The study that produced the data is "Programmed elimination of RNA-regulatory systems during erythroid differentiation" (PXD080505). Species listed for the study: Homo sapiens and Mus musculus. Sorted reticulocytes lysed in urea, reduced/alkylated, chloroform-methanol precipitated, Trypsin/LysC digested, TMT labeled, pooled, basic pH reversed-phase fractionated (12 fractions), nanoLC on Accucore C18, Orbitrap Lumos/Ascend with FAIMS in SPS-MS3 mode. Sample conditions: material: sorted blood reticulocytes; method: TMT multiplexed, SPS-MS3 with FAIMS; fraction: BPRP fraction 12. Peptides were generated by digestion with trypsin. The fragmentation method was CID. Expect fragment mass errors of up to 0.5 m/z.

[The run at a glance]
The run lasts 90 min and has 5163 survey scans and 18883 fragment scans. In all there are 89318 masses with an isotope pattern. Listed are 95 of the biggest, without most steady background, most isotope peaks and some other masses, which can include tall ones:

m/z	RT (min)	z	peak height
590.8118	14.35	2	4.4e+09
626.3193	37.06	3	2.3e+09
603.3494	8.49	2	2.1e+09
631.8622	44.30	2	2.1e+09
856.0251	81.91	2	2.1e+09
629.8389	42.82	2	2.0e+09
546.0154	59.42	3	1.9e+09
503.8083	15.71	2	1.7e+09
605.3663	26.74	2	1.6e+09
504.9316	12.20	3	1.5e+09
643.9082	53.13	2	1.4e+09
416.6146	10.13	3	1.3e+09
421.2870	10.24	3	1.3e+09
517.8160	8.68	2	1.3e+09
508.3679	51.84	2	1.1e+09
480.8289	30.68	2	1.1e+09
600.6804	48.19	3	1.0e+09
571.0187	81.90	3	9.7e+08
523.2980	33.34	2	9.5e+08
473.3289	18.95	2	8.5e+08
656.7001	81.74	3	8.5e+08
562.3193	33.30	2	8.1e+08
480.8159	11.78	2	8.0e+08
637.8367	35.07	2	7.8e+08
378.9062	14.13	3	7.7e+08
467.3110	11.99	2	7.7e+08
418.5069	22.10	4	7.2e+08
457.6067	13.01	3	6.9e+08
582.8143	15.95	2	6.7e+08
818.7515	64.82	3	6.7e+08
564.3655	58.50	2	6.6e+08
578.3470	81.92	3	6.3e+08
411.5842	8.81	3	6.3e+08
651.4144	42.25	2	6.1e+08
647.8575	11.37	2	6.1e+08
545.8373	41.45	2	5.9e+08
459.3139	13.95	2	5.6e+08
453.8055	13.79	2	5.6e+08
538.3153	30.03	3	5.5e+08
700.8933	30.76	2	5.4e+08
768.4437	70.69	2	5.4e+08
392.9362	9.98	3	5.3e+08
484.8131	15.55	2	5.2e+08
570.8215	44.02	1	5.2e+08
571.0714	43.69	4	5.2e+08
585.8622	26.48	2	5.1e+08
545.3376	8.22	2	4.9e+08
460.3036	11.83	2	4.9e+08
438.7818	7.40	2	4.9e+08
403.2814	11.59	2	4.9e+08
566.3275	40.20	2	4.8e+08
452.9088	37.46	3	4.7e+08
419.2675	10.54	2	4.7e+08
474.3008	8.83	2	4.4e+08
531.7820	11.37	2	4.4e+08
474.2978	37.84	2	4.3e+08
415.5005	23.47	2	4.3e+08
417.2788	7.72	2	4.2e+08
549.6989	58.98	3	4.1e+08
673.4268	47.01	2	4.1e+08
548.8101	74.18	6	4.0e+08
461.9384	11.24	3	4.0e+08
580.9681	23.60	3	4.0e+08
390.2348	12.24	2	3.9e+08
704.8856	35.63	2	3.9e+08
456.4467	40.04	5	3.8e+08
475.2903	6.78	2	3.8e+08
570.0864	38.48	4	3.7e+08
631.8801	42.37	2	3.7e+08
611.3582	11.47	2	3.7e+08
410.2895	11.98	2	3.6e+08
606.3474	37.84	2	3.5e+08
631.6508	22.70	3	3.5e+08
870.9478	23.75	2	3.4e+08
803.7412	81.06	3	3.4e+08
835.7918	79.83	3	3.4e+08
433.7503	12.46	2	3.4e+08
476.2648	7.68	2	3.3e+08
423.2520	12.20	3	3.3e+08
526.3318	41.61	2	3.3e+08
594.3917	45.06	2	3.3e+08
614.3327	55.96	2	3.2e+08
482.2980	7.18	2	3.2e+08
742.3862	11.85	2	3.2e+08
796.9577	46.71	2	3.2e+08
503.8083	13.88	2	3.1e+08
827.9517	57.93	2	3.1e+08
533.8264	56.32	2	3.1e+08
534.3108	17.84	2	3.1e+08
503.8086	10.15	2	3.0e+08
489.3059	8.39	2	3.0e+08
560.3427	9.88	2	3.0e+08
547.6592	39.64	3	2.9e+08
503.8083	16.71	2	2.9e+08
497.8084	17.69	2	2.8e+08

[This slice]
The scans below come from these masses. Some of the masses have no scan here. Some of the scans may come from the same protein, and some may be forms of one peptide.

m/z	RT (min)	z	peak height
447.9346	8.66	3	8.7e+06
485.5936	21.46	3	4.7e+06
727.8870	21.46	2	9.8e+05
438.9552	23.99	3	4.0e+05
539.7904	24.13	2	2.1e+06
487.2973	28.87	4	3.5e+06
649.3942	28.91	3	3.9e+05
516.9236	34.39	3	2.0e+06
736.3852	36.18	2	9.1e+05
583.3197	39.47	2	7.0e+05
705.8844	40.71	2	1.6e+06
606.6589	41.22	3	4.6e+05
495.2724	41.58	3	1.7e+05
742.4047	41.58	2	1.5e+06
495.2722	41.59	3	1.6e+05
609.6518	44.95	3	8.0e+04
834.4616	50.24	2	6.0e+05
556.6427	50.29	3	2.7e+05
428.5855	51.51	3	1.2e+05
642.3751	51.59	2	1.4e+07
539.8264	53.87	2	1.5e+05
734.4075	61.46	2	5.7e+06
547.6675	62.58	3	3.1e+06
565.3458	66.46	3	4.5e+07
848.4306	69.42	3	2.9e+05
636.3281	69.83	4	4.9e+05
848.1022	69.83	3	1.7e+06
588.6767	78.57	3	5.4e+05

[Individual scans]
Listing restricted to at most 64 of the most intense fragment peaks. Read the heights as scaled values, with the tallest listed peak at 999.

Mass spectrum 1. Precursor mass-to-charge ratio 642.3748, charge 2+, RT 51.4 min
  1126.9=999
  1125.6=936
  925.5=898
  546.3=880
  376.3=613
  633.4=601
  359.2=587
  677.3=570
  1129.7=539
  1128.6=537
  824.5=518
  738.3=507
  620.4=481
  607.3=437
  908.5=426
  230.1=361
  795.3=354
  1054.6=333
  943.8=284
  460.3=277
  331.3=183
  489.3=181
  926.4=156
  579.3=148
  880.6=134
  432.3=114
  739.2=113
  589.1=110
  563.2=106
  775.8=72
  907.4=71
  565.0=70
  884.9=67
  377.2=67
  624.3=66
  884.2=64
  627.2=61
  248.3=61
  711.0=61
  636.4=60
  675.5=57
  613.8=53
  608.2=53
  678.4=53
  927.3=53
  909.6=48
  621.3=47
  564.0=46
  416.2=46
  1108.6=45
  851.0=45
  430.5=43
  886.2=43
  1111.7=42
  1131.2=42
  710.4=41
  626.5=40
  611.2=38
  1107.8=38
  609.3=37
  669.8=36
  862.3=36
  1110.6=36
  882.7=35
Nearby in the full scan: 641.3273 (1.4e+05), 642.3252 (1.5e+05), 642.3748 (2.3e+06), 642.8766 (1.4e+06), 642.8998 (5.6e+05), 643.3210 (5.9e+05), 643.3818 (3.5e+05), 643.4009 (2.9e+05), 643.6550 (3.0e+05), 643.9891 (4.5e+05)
Peptide: [TMT6plex]-ETFMGLK[TMT6plex] (very strong)
From: Caspase-3 (Casp3, P70677)
Fragment assignments:
  376.3 y1+
  489.3 y2+
  546.3 y3+
  677.3 y4+
  824.5 y5+
  925.5 y6+
  359.2 b1+
  460.3 b2+
  607.3 b3+
  738.3 b4+
  795.3 b5+
  908.5 b6+
  907.4 y6-H2O+
  331.3 a1+
  432.3 a2+
  579.3 a3+
  710.4 a4+
  633.4 parent-H2O++
  377.2 y1+ isotope
  608.2 b3+ isotope
  678.4 y4+ isotope
  739.2 b4+ isotope
  909.6 b6+ isotope
  926.4 y6+ isotope

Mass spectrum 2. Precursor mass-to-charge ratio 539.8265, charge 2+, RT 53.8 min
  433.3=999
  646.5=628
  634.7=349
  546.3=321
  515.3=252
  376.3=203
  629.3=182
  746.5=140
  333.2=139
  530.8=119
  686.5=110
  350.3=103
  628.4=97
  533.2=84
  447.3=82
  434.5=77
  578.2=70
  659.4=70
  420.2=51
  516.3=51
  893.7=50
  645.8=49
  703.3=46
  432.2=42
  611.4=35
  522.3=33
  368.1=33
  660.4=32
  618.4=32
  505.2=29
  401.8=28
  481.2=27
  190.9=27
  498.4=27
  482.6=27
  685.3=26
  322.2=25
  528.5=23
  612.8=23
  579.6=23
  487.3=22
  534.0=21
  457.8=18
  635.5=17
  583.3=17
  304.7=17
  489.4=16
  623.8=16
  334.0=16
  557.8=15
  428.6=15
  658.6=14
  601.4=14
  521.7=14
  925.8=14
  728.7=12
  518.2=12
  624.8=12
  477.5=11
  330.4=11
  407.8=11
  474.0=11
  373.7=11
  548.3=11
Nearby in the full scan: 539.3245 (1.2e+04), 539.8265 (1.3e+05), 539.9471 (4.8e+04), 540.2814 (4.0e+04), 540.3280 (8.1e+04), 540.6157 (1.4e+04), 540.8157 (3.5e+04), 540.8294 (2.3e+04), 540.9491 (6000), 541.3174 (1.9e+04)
Peptide: NAFSLLGK[TMT6plex] (very strong)
From: DmX-like protein 1 (Dmxl1, Q6PNC0) (or a close relative)
Fragment assignments:
  376.3 y1+
  433.3 y2+
  546.3 y3+
  659.4 y4+
  746.5 y5+
  893.7 y6+
  447.3 y6++
  333.2 b3+
  420.2 b4+
  533.2 b5+
  646.5 b6+
  703.3 b7+
  515.3 b5-H2O+
  628.4 b6-H2O+
  629.3 b6-NH3+
  685.3 b7-H2O+
  686.5 b7-NH3+
  618.4 a6+
  530.8 parent-H2O++
  434.5 y2+ isotope
  534.0 b5+ isotope
  660.4 y4+ isotope

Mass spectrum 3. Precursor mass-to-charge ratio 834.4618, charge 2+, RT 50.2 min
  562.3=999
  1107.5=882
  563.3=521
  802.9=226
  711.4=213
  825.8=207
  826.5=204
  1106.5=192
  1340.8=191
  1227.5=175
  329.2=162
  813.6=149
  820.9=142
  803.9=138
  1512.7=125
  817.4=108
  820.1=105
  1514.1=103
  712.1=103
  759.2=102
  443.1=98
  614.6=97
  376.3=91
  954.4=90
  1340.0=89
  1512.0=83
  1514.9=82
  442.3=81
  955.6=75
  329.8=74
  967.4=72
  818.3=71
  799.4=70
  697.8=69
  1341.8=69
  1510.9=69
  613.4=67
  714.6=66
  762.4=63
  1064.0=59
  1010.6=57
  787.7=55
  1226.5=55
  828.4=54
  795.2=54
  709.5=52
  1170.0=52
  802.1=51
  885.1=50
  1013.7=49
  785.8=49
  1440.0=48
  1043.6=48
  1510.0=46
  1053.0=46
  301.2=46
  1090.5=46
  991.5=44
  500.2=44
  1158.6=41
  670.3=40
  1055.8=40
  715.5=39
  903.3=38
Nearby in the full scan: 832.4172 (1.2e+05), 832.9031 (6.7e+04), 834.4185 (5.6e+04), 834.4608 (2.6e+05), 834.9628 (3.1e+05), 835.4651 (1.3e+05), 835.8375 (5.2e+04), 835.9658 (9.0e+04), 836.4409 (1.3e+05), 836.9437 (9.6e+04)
Peptide: [TMT6plex]-VIGNTNYDWK[TMT6plex] (very strong)
From: Probable E3 ubiquitin-protein ligase HERC4 (Herc4, Q6PAV2)
Fragment assignments:
  376.3 y1+
  562.3 y2+
  954.4 y5+
  1226.5 y8+
  670.3 y9++
  329.2 b1+
  442.3 b2+
  613.4 b4+
  828.4 b6+
  991.5 b7+
  1106.5 b8+
  301.2 a1+

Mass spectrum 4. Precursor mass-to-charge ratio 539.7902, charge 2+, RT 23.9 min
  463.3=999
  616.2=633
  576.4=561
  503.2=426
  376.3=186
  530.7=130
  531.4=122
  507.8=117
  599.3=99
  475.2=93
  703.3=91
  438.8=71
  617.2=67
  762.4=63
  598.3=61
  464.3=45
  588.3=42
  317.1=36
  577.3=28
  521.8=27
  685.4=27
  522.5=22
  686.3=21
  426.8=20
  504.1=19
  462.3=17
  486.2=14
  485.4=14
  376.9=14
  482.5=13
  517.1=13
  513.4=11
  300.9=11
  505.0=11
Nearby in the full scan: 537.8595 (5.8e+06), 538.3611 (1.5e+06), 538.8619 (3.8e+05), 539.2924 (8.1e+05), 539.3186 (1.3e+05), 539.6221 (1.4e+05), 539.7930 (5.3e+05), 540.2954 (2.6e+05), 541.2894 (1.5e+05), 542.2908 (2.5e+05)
Peptide: DSNWISK[TMT6plex] (very strong)
From: Transferrin receptor protein 1 (Tfrc, Q62351)
Fragment assignments:
  376.3 y1+
  463.3 y2+
  576.4 y3+
  762.4 y4+
  438.8 y5++
  317.1 b3+
  503.2 b4+
  616.2 b5+
  703.3 b6+
  598.3 b5-H2O+
  599.3 b5-NH3+
  685.4 b6-H2O+
  475.2 a4+
  588.3 a5+
  530.7 parent-H2O++
  464.3 y2+ isotope
  504.1 b4+ isotope
  577.3 y3+ isotope
  617.2 b5+ isotope

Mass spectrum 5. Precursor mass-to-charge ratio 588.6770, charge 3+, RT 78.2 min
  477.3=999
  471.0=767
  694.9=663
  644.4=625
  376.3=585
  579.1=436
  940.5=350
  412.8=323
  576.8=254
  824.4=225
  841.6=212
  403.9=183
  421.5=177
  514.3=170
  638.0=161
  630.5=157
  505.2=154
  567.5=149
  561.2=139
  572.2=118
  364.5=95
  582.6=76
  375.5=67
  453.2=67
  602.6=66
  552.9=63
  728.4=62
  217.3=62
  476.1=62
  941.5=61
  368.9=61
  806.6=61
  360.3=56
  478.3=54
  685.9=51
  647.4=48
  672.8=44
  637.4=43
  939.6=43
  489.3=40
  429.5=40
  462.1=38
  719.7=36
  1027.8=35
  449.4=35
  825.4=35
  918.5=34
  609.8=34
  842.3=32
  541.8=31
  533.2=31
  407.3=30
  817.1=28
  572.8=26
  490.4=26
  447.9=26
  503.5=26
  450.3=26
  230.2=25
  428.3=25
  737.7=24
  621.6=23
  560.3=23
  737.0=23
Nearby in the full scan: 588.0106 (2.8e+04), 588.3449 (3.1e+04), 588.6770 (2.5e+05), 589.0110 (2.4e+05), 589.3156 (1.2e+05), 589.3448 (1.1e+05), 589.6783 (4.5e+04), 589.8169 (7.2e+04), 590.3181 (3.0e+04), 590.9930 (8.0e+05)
Peptide: [TMT6plex]-QIPC[Carbamidomethyl]IVSM[Oxidation]LTK[TMT6plex] (very strong)
From: Caspase-3 (Casp3, P70677)
Fragment assignments:
  376.3 y1+
  477.3 y2+
  824.4 y5+
  412.8 y5++
  647.4 y9++
  728.4 b4+
  841.6 b5+
  421.5 b5++
  940.5 b6+
  471.0 b6++
  514.3 b7++
  644.4 b9++
  694.9 b10++
  403.9 y5-H2O++
  505.2 b7-H2O++
  579.1 b8-H2O++
  478.3 y2+ isotope
  825.4 y5+ isotope
  941.5 b6+ isotope

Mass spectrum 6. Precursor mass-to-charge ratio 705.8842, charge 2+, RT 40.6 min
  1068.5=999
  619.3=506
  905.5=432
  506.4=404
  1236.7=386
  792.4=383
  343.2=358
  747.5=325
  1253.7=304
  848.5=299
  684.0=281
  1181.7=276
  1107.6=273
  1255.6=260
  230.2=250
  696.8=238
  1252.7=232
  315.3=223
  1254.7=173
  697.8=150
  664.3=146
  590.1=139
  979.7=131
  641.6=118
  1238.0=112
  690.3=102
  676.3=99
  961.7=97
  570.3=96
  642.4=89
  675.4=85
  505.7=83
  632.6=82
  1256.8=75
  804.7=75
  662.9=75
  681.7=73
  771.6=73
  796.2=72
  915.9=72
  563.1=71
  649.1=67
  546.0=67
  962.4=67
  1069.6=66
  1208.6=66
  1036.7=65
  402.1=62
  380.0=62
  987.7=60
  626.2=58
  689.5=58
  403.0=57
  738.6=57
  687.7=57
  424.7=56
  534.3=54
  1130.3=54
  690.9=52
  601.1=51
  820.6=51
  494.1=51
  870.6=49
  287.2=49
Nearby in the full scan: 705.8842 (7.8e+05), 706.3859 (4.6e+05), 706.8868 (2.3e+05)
Peptide: [TMT6plex]-LYIQTMQER (very strong)
From: Rho guanine nucleotide exchange factor 12 (Arhgef12, Q8R4H2)
Fragment assignments:
  664.3 y5+
  792.4 y6+
  905.5 y7+
  1068.5 y8+
  343.2 b1+
  506.4 b2+
  619.3 b3+
  747.5 b4+
  848.5 b5+
  979.7 b6+
  1107.6 b7+
  1236.7 b8+
  287.2 y2-NH3+
  315.3 a1+
  820.6 a5+
  1208.6 a8+
  696.8 parent-H2O++
  1069.6 y8+ isotope

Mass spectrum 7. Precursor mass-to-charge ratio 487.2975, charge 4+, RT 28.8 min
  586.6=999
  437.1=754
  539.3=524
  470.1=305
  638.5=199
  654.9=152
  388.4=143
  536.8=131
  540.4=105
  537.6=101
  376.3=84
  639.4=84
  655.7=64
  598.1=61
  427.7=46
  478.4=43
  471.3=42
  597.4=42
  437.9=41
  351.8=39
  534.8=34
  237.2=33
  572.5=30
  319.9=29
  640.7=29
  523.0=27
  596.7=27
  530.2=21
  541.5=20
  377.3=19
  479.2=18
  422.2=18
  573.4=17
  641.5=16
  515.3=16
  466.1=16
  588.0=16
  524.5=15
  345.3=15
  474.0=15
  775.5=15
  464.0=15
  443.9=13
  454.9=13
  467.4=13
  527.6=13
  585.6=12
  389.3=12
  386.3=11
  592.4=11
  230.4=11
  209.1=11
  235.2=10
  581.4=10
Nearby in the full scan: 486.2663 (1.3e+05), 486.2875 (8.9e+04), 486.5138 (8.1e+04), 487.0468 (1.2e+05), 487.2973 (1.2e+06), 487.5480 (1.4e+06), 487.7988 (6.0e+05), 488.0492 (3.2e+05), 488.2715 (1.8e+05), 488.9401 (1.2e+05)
Peptide: [TMT6plex]-DK[TMT6plex]PSSVVHVYK[TMT6plex] (very strong)
From: Isoform 2 of Butyrophilin-like protein 10 (Btnl10, Q9JK39-2) (or a close relative)
Fragment assignments:
  376.3 y1+
  539.3 y2+
  638.5 y3+
  388.4 y4++
  534.8 y10+++
  351.8 b2++
  536.8 b6++
  586.6 b7++
  654.9 b8++
  437.1 b8+++
  470.1 b9+++
  377.3 y1+ isotope
  540.4 y2+ isotope
  639.4 y3+ isotope

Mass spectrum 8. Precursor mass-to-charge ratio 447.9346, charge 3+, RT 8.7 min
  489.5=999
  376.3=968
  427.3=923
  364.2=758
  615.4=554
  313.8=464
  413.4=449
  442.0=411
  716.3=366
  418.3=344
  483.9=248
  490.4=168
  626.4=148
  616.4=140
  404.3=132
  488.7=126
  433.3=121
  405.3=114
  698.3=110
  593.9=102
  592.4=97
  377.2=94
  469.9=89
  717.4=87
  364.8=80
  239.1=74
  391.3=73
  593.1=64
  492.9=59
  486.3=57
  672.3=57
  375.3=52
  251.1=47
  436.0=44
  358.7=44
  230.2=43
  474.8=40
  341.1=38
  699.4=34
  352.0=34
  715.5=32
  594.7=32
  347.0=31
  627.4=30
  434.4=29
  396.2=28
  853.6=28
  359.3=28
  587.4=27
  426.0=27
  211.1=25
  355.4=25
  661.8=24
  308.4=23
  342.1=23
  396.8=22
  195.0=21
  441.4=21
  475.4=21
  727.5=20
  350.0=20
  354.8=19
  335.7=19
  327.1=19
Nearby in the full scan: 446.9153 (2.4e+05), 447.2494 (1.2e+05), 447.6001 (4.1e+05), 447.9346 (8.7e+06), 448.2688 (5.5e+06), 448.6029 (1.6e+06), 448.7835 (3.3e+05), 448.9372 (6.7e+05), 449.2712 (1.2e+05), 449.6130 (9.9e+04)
Peptide: [TMT6plex]-QQETHLK[TMT6plex] (very strong)
From: Alpha-taxilin (Txlna, Q6PAM1)
Fragment assignments:
  376.3 y1+
  489.5 y2+
  626.4 y3+
  313.8 y3++
  727.5 y4+
  364.2 y4++
  492.9 y6++
  486.3 b2+
  615.4 b3+
  716.3 b4+
  358.7 b4++
  427.3 b5++
  698.3 b4-H2O+
  418.3 b5-H2O++
  587.4 a3+
  483.9 b6++ or y6-H2O++
  442.0 parent-H2O+++
  377.2 y1+ isotope
  490.4 y2+ isotope
  616.4 b3+ isotope
  627.4 y3+ isotope
  717.4 b4+ isotope

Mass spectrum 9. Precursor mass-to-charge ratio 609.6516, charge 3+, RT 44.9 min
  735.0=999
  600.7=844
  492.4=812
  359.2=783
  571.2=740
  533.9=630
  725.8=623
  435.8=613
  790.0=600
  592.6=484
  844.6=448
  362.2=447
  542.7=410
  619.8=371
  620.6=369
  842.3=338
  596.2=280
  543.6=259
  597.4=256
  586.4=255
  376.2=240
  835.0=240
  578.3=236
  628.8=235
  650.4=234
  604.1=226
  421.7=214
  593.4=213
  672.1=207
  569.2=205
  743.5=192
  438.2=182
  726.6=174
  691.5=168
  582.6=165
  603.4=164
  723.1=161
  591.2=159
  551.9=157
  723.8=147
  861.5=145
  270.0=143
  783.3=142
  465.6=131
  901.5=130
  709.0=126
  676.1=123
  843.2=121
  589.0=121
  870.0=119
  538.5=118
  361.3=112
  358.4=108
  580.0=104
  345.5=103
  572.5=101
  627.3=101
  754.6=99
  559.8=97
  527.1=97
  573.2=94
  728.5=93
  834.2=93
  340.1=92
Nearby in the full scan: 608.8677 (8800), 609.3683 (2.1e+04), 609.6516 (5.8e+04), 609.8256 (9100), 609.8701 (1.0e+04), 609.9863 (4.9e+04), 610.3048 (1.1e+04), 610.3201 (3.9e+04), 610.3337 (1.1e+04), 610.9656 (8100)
Peptide: [TMT6plex]-PC[Carbamidomethyl]VHFLTATPDPSR (very strong)
From: Secernin-2 (Scrn2, Q8VCA8)
Fragment assignments:
  359.2 y3+
  571.2 y5+
  743.5 y7+
  844.6 y8+
  586.4 b3+
  362.2 b4++
  435.8 b5++
  492.4 b6++
  542.7 b7++
  578.3 b8++
  628.8 b9++
  735.0 b11++

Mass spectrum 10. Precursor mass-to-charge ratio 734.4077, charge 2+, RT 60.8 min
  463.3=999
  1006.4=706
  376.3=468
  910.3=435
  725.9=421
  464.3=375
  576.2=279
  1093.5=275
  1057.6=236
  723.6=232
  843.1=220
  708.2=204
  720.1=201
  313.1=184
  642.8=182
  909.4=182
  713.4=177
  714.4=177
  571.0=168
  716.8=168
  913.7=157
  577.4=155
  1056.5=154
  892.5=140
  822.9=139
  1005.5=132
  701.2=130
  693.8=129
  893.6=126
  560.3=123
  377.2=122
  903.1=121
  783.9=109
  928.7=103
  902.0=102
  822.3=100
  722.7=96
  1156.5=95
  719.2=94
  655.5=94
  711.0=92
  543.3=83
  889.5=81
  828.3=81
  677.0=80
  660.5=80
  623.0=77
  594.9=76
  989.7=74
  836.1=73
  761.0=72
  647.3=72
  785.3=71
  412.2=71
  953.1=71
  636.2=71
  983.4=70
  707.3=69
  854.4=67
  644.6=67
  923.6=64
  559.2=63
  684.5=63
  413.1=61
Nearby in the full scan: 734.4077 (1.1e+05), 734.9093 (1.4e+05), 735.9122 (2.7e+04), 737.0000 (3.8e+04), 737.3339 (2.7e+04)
Peptide: LAQVFSDMISK[TMT6plex] (very strong)
From: Transferrin receptor protein 1 (Tfrc, Q62351)
Fragment assignments:
  376.3 y1+
  463.3 y2+
  576.2 y3+
  707.3 y4+
  822.3 y5+
  909.4 y6+
  1056.5 y7+
  313.1 b3+
  412.2 b4+
  559.2 b5+
  1005.5 b9+
  892.5 b8+ or y6-NH3+
  725.9 parent-H2O++
  377.2 y1+ isotope
  464.3 y2+ isotope

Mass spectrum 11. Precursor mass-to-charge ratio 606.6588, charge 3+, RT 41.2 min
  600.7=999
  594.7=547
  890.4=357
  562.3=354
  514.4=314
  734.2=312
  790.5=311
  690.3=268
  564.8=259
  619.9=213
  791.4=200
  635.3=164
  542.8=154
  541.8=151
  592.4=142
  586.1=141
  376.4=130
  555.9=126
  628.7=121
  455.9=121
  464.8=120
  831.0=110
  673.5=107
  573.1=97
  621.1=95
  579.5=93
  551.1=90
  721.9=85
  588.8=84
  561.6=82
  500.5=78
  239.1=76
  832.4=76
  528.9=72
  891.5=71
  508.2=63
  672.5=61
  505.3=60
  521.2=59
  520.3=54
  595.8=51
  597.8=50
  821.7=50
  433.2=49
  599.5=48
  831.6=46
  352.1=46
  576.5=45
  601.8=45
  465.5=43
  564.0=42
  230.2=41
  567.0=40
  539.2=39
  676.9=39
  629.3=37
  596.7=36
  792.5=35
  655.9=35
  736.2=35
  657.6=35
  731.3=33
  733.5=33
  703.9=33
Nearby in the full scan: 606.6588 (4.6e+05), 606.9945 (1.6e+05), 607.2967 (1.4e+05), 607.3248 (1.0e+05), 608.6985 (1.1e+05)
Peptide: [TMT6plex]-FMLPGDHTQGEK[TMT6plex] (very strong)
From: Metalloreductase STEAP3 (Steap3, Q8CI59)
Fragment assignments:
  376.4 y1+
  505.3 y2+
  562.3 y3+
  690.3 y4+
  791.4 y5+
  464.8 y6++
  551.1 y8++
  655.9 y10++
  508.2 b2+
  890.4 b6+
  514.4 b7++
  564.8 b8++
  628.7 b9++
  455.9 y6-H2O++
  541.8 y8-H2O++
  555.9 b8-H2O++
  619.9 b9-H2O++
  600.7 parent-H2O+++
  792.5 y5+ isotope
  891.5 b6+ isotope

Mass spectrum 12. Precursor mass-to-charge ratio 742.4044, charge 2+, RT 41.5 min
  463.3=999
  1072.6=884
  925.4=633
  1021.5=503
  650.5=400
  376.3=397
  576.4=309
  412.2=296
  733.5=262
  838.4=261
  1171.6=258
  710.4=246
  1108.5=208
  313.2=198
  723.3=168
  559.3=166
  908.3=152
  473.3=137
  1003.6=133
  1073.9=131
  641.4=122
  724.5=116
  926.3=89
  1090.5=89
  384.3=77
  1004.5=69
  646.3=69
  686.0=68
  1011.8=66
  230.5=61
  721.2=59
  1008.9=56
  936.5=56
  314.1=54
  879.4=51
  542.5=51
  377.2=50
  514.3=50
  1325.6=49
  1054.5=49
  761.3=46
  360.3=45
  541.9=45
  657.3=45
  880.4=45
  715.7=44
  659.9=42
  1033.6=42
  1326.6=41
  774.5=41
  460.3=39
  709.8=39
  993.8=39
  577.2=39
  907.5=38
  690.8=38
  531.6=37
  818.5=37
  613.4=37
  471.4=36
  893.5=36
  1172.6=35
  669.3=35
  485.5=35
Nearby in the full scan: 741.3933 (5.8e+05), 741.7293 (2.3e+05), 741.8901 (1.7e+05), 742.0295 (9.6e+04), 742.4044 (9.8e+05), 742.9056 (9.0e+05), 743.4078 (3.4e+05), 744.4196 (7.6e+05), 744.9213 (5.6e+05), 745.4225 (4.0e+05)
Against scan 10, the neutral mass is about 15.99 Da heavier. Recurring here: scan 10's b3+, b4+, b5+, y1+, y2+ and y3+. Shifted by that mass: that scan's b9+ to 1021.5, y4+ to 723.3, y5+ to 838.4, y6+ to 925.4, y7+ to 1072.6.
Peptide: LAQVFSDM[Oxidation]ISK[TMT6plex] (very strong)
From: Transferrin receptor protein 1 (Tfrc, Q62351)
Fragment assignments:
  376.3 y1+
  463.3 y2+
  576.4 y3+
  723.3 y4+
  838.4 y5+
  925.4 y6+
  1072.6 y7+
  1171.6 y8+
  650.5 y9++
  686.0 y10++
  313.2 b3+
  412.2 b4+
  559.3 b5+
  646.3 b6+
  761.3 b7+
  908.3 b8+
  1021.5 b9+
  1108.5 b10+
  907.5 y6-H2O+
  1054.5 y7-H2O+
  641.4 y9-H2O++
  1003.6 b9-H2O+
  1090.5 b10-H2O+
  384.3 a4+
  733.5 parent-H2O++
  377.2 y1+ isotope
  926.3 y6+ isotope
  1172.6 y8+ isotope

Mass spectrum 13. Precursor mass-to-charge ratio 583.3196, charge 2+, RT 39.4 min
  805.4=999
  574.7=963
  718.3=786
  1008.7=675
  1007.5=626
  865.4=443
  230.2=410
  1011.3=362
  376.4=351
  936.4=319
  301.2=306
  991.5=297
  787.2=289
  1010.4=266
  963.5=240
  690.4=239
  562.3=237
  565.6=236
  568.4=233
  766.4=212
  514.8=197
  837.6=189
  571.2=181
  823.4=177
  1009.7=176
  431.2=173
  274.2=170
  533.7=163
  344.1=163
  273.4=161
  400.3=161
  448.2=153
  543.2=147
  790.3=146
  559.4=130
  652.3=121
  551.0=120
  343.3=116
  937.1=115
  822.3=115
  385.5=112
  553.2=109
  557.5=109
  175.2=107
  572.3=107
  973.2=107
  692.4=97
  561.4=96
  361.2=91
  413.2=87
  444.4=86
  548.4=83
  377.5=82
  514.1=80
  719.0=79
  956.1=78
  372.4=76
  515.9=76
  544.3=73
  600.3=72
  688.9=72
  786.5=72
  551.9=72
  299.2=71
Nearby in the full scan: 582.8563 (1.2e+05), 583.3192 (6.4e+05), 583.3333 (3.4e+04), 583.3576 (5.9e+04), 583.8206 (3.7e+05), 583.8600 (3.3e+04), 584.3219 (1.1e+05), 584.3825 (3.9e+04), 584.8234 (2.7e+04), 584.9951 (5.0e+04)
Peptide: [TMT6plex]-AVNGFSWR (very strong)
From: DmX-like protein 1 (Dmxl1, Q6PNC0)
Fragment assignments:
  175.2 y1+
  361.2 y2+
  448.2 y3+
  652.3 y5+
  766.4 y6+
  865.4 y7+
  301.2 b1+
  400.3 b2+
  718.3 b5+
  805.4 b6+
  991.5 b7+
  431.2 y3-NH3+
  553.2 b4-H2O+
  372.4 a2+
  690.4 a5+
  963.5 a7+
  574.7 parent-H2O++

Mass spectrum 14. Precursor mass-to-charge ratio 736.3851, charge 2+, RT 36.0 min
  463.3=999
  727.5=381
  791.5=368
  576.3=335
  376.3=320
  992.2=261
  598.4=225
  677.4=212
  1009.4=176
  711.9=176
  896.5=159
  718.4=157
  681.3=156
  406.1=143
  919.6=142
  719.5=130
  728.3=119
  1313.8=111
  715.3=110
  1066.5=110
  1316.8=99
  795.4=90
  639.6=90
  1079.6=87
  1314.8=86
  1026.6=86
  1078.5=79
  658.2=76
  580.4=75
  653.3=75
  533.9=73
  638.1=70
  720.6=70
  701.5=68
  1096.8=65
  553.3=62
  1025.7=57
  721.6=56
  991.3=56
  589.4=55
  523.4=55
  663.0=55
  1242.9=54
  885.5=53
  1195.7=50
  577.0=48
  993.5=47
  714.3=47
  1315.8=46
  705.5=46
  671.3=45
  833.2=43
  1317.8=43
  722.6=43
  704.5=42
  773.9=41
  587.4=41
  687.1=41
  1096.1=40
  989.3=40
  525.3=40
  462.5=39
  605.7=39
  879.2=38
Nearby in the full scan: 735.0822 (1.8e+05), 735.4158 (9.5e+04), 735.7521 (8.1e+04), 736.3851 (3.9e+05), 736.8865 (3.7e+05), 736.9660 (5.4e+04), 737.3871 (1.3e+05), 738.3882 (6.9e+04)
Peptide: FEEFQNTLSK[TMT6plex] (very strong)
From: Alpha-taxilin (Txlna, Q6PAM1)
Fragment assignments:
  376.3 y1+
  463.3 y2+
  576.3 y3+
  677.4 y4+
  791.5 y5+
  919.6 y6+
  1066.5 y7+
  533.9 y7++
  1195.7 y8+
  598.4 y8++
  663.0 y9++
  406.1 b3+
  553.3 b4+
  681.3 b5+
  795.4 b6+
  896.5 b7+
  1009.4 b8+
  1078.5 b9-H2O+
  525.3 a4+
  653.3 a5+
  727.5 parent-H2O++

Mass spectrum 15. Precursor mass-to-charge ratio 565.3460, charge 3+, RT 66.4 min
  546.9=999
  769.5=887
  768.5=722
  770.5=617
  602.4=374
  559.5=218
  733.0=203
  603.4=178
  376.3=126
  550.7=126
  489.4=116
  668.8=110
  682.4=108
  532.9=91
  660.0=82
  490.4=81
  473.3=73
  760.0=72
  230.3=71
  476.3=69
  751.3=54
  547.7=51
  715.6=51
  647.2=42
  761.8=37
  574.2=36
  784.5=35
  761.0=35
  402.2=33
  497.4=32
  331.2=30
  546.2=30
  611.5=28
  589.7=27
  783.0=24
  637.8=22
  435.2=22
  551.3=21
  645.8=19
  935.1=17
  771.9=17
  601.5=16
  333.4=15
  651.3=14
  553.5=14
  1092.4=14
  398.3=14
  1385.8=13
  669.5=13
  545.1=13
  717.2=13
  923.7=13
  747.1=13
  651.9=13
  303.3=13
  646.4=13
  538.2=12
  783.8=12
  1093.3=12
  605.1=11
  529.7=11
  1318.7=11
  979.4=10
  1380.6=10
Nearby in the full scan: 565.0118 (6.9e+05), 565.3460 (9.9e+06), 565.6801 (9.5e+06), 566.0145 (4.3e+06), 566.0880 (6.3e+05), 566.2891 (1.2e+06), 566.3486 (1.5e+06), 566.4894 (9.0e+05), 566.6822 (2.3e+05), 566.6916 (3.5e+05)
Peptide: no peptide assigned

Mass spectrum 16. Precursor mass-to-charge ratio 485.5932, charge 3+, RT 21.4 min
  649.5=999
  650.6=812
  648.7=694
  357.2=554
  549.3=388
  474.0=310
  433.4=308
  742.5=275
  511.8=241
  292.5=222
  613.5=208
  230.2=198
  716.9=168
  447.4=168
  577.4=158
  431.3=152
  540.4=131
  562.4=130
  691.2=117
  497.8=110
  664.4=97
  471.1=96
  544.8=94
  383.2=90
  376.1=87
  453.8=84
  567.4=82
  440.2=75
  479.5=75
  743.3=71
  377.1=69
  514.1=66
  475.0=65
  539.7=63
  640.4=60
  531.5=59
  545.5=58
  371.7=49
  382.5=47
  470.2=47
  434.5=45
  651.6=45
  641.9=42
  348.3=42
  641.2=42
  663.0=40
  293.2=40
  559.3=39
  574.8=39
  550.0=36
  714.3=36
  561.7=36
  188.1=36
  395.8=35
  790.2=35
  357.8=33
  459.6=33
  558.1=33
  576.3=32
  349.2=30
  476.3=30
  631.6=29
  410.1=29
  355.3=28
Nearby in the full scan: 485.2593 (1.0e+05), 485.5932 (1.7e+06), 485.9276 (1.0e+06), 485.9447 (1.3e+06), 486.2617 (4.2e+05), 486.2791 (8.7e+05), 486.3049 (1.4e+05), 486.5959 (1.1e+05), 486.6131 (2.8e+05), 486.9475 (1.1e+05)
Peptide: [TMT6plex]-FHVEEEGK[TMT6plex] with a sodium ion in place of a proton (+21.982 Da); the site is not settled (strong)
From: Phosphoglycerate kinase 1 (Pgk1, P09411) (or a close relative)
Fragment assignments:
  433.4 y2+
  562.4 y3+
  357.2 y4++
  471.1 y6++
  613.5 b3+
  742.5 b4+
  447.4 b5++
  511.8 b6++
  434.5 y2+ isotope
  743.3 b4+ isotope

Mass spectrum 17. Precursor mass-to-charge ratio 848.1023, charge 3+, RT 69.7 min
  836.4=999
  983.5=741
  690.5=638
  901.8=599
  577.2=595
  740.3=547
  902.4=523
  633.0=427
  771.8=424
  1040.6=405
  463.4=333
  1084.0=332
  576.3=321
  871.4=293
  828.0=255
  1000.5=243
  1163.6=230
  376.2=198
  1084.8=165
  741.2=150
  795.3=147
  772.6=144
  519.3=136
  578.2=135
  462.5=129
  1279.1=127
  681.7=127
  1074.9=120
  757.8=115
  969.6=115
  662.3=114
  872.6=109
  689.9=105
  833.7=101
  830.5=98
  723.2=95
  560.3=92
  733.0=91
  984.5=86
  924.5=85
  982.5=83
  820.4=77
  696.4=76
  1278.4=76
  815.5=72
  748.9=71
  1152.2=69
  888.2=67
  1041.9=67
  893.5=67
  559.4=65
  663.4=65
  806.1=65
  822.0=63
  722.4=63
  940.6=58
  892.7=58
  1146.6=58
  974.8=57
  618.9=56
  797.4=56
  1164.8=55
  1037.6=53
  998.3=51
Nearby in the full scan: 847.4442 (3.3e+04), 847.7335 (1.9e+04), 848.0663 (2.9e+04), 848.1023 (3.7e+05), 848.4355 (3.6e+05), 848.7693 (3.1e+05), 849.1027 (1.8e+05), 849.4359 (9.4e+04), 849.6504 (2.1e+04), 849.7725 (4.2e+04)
Peptide: [TMT6plex]-LTHDVELNLDYEMYNSK[TMT6plex] (very strong)
From: Transferrin receptor protein 1 (Tfrc, Q62351)
Fragment assignments:
  376.2 y1+
  463.4 y2+
  577.2 y3+
  740.3 y4+
  871.4 y5+
  1000.5 y6+
  1163.6 y7+
  1278.4 y8+
  795.3 b5+
  924.5 b6+
  1037.6 b7+
  519.3 b7++
  576.3 b8++
  633.0 b9++
  690.5 b10++
  771.8 b11++
  836.4 b12++
  901.8 b13++
  983.5 b14++
  1040.6 b15++
  1084.0 b16++
  559.4 y3-H2O+
  560.3 y3-NH3+
  722.4 y4-H2O+
  723.2 y4-NH3+
  982.5 y6-H2O+
  1146.6 y7-NH3+
  1074.9 b16-H2O++
  578.2 y3+ isotope
  741.2 y4+ isotope
  872.6 y5+ isotope

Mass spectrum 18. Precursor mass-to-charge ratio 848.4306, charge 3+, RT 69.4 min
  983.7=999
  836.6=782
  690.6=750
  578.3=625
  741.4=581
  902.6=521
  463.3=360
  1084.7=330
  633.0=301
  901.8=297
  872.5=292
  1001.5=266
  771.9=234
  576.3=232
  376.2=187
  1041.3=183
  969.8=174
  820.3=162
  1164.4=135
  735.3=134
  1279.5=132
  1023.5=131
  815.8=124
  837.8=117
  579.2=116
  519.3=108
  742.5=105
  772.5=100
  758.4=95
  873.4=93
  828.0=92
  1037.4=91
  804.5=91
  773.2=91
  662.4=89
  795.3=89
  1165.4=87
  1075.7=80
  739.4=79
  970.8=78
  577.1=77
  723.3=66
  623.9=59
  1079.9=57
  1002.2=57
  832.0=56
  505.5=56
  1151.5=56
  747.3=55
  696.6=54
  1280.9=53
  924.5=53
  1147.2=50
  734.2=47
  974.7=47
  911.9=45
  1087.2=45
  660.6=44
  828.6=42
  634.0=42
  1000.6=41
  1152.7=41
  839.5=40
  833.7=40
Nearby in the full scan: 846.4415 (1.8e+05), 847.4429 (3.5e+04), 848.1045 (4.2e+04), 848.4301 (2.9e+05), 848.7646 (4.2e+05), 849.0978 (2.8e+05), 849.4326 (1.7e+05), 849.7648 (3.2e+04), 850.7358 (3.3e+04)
Relative to scan 17, the neutral mass is about 0.98 Da heavier. Recurring here: scan 17's b9++, b10++, b11++, b12++, b13++, b14++, y1+ and y2+.
Peptide: [TMT6plex]-LTHDVELNLDYEMYN[Deamidated]SK[TMT6plex] (very strong)
From: Transferrin receptor protein 1 (Tfrc, Q62351)
Fragment assignments:
  376.2 y1+
  463.3 y2+
  578.3 y3+
  741.4 y4+
  872.5 y5+
  1001.5 y6+
  1164.4 y7+
  1279.5 y8+
  795.3 b5+
  1037.4 b7+
  519.3 b7++
  1151.5 b8+
  576.3 b8++
  633.0 b9++
  690.6 b10++
  771.9 b11++
  836.6 b12++
  901.8 b13++
  983.7 b14++
  1084.7 b16++
  723.3 y4-H2O+
  623.9 b9-H2O++
  1075.7 b16-H2O++
  1041.3 b15++ or y15-H2O++
  579.2 y3+ isotope
  742.5 y4+ isotope
  873.4 y5+ isotope
  1165.4 y7+ isotope

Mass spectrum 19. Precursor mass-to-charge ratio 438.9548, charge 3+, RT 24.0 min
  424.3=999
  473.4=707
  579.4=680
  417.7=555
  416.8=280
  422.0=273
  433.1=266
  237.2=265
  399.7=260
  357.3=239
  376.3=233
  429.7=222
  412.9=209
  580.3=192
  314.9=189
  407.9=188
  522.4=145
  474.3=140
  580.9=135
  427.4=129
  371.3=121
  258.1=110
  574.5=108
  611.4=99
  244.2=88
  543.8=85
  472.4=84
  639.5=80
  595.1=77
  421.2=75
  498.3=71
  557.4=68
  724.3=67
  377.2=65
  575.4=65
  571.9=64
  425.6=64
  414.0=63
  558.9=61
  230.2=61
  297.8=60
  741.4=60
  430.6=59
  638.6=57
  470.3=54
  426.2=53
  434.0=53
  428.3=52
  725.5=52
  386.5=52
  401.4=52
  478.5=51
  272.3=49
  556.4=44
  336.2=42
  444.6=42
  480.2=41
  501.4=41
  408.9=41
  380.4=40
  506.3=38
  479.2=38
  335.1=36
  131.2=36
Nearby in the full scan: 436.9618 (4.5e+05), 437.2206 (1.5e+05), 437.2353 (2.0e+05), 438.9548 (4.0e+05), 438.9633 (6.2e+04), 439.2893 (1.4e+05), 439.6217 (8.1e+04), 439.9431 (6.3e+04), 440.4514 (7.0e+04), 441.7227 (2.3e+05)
Peptide: [TMT6plex]-RELITPK[TMT6plex] (very strong)
From: Developmentally-regulated GTP-binding protein 1 (Drg1, P32233)
Fragment assignments:
  376.3 y1+
  473.4 y2+
  237.2 y2++
  574.5 y3+
  314.9 b3++
  371.3 b4++
  422.0 b5++
  470.3 b6++
  556.4 y3-H2O+
  498.3 b2-NH3+
  611.4 b3-NH3+
  412.9 b5-H2O++
  433.1 parent-H2O+++
  377.2 y1+ isotope
  474.3 y2+ isotope

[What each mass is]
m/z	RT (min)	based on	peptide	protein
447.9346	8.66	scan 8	[TMT6plex]-QQETHLK[TMT6plex]	Txlna
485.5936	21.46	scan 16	[TMT6plex]-FHVEEEGK[TMT6plex] with a sodium ion in place of a proton (+21.982 Da) (unlocalised)	Pgk1 (or a close relative)
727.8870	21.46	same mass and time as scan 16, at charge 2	[TMT6plex]-FHVEEEGK[TMT6plex], carrying a sodium ion in place of a proton (+21.982 Da) at an undetermined site	Pgk1 (or a close relative)
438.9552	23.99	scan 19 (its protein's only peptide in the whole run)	[TMT6plex]-RELITPK[TMT6plex]	Drg1 (rests on one peptide)
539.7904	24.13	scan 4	DSNWISK[TMT6plex]	Tfrc
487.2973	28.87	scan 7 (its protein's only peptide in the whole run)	[TMT6plex]-DK[TMT6plex]PSSVVHVYK[TMT6plex]	Btnl10 (or a close relative) (rests on one peptide)
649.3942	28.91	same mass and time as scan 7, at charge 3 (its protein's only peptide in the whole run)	[TMT6plex]-DK[TMT6plex]PSSVVHVYK[TMT6plex]	Btnl10 (or a close relative) (rests on one peptide)
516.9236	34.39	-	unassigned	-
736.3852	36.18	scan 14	FEEFQNTLSK[TMT6plex]	Txlna
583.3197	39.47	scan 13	[TMT6plex]-AVNGFSWR	Dmxl1
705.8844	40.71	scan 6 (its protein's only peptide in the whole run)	[TMT6plex]-LYIQTMQER	Arhgef12 (rests on one peptide)
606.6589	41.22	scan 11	[TMT6plex]-FMLPGDHTQGEK[TMT6plex]	Steap3
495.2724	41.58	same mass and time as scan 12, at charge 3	LAQVFSDM[Oxidation]ISK[TMT6plex]	Tfrc
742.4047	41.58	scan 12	LAQVFSDM[Oxidation]ISK[TMT6plex]	Tfrc
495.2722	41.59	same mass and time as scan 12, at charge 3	LAQVFSDM[Oxidation]ISK[TMT6plex]	Tfrc
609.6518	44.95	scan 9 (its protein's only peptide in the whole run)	[TMT6plex]-PC[Carbamidomethyl]VHFLTATPDPSR	Scrn2 (rests on one peptide)
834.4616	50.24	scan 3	[TMT6plex]-VIGNTNYDWK[TMT6plex]	Herc4
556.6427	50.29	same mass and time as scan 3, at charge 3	[TMT6plex]-VIGNTNYDWK[TMT6plex]	Herc4
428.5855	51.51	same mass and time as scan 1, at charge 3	[TMT6plex]-ETFMGLK[TMT6plex]	Casp3
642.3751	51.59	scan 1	[TMT6plex]-ETFMGLK[TMT6plex]	Casp3
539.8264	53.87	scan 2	NAFSLLGK[TMT6plex]	Dmxl1 (or a close relative)
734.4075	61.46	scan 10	LAQVFSDMISK[TMT6plex]	Tfrc
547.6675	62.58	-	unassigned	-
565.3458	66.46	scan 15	unassigned	-
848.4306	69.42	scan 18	[TMT6plex]-LTHDVELNLDYEMYN[Deamidated]SK[TMT6plex]	Tfrc
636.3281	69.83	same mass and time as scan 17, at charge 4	[TMT6plex]-LTHDVELNLDYEMYNSK[TMT6plex]	Tfrc
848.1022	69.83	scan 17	[TMT6plex]-LTHDVELNLDYEMYNSK[TMT6plex]	Tfrc
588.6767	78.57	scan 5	[TMT6plex]-QIPC[Carbamidomethyl]IVSM[Oxidation]LTK[TMT6plex]	Casp3

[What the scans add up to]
- Scans 1 and 5: 2 peptides of Caspase-3 (Casp3, P70677). These scans cover residues 76-82 and 261-271 of its 277 residues.
- Scans 2 and 13: 2 peptides of DmX-like protein 1 (Dmxl1, Q6PNC0). These scans cover residues 231-238 and 1682-1689 of its 3013 residues. 1 of the peptides could also come from a close relative.
- Scans 4, 10, 12, 17 and 18: 3 peptides of Transferrin receptor protein 1 (Tfrc, Q62351). These scans cover residues 432-442, 528-534 and 604-620 of its 763 residues.
- Scans 8 and 14: 2 peptides of Alpha-taxilin (Txlna, Q6PAM1). These scans cover residues 378-384 and 394-403 of its 554 residues.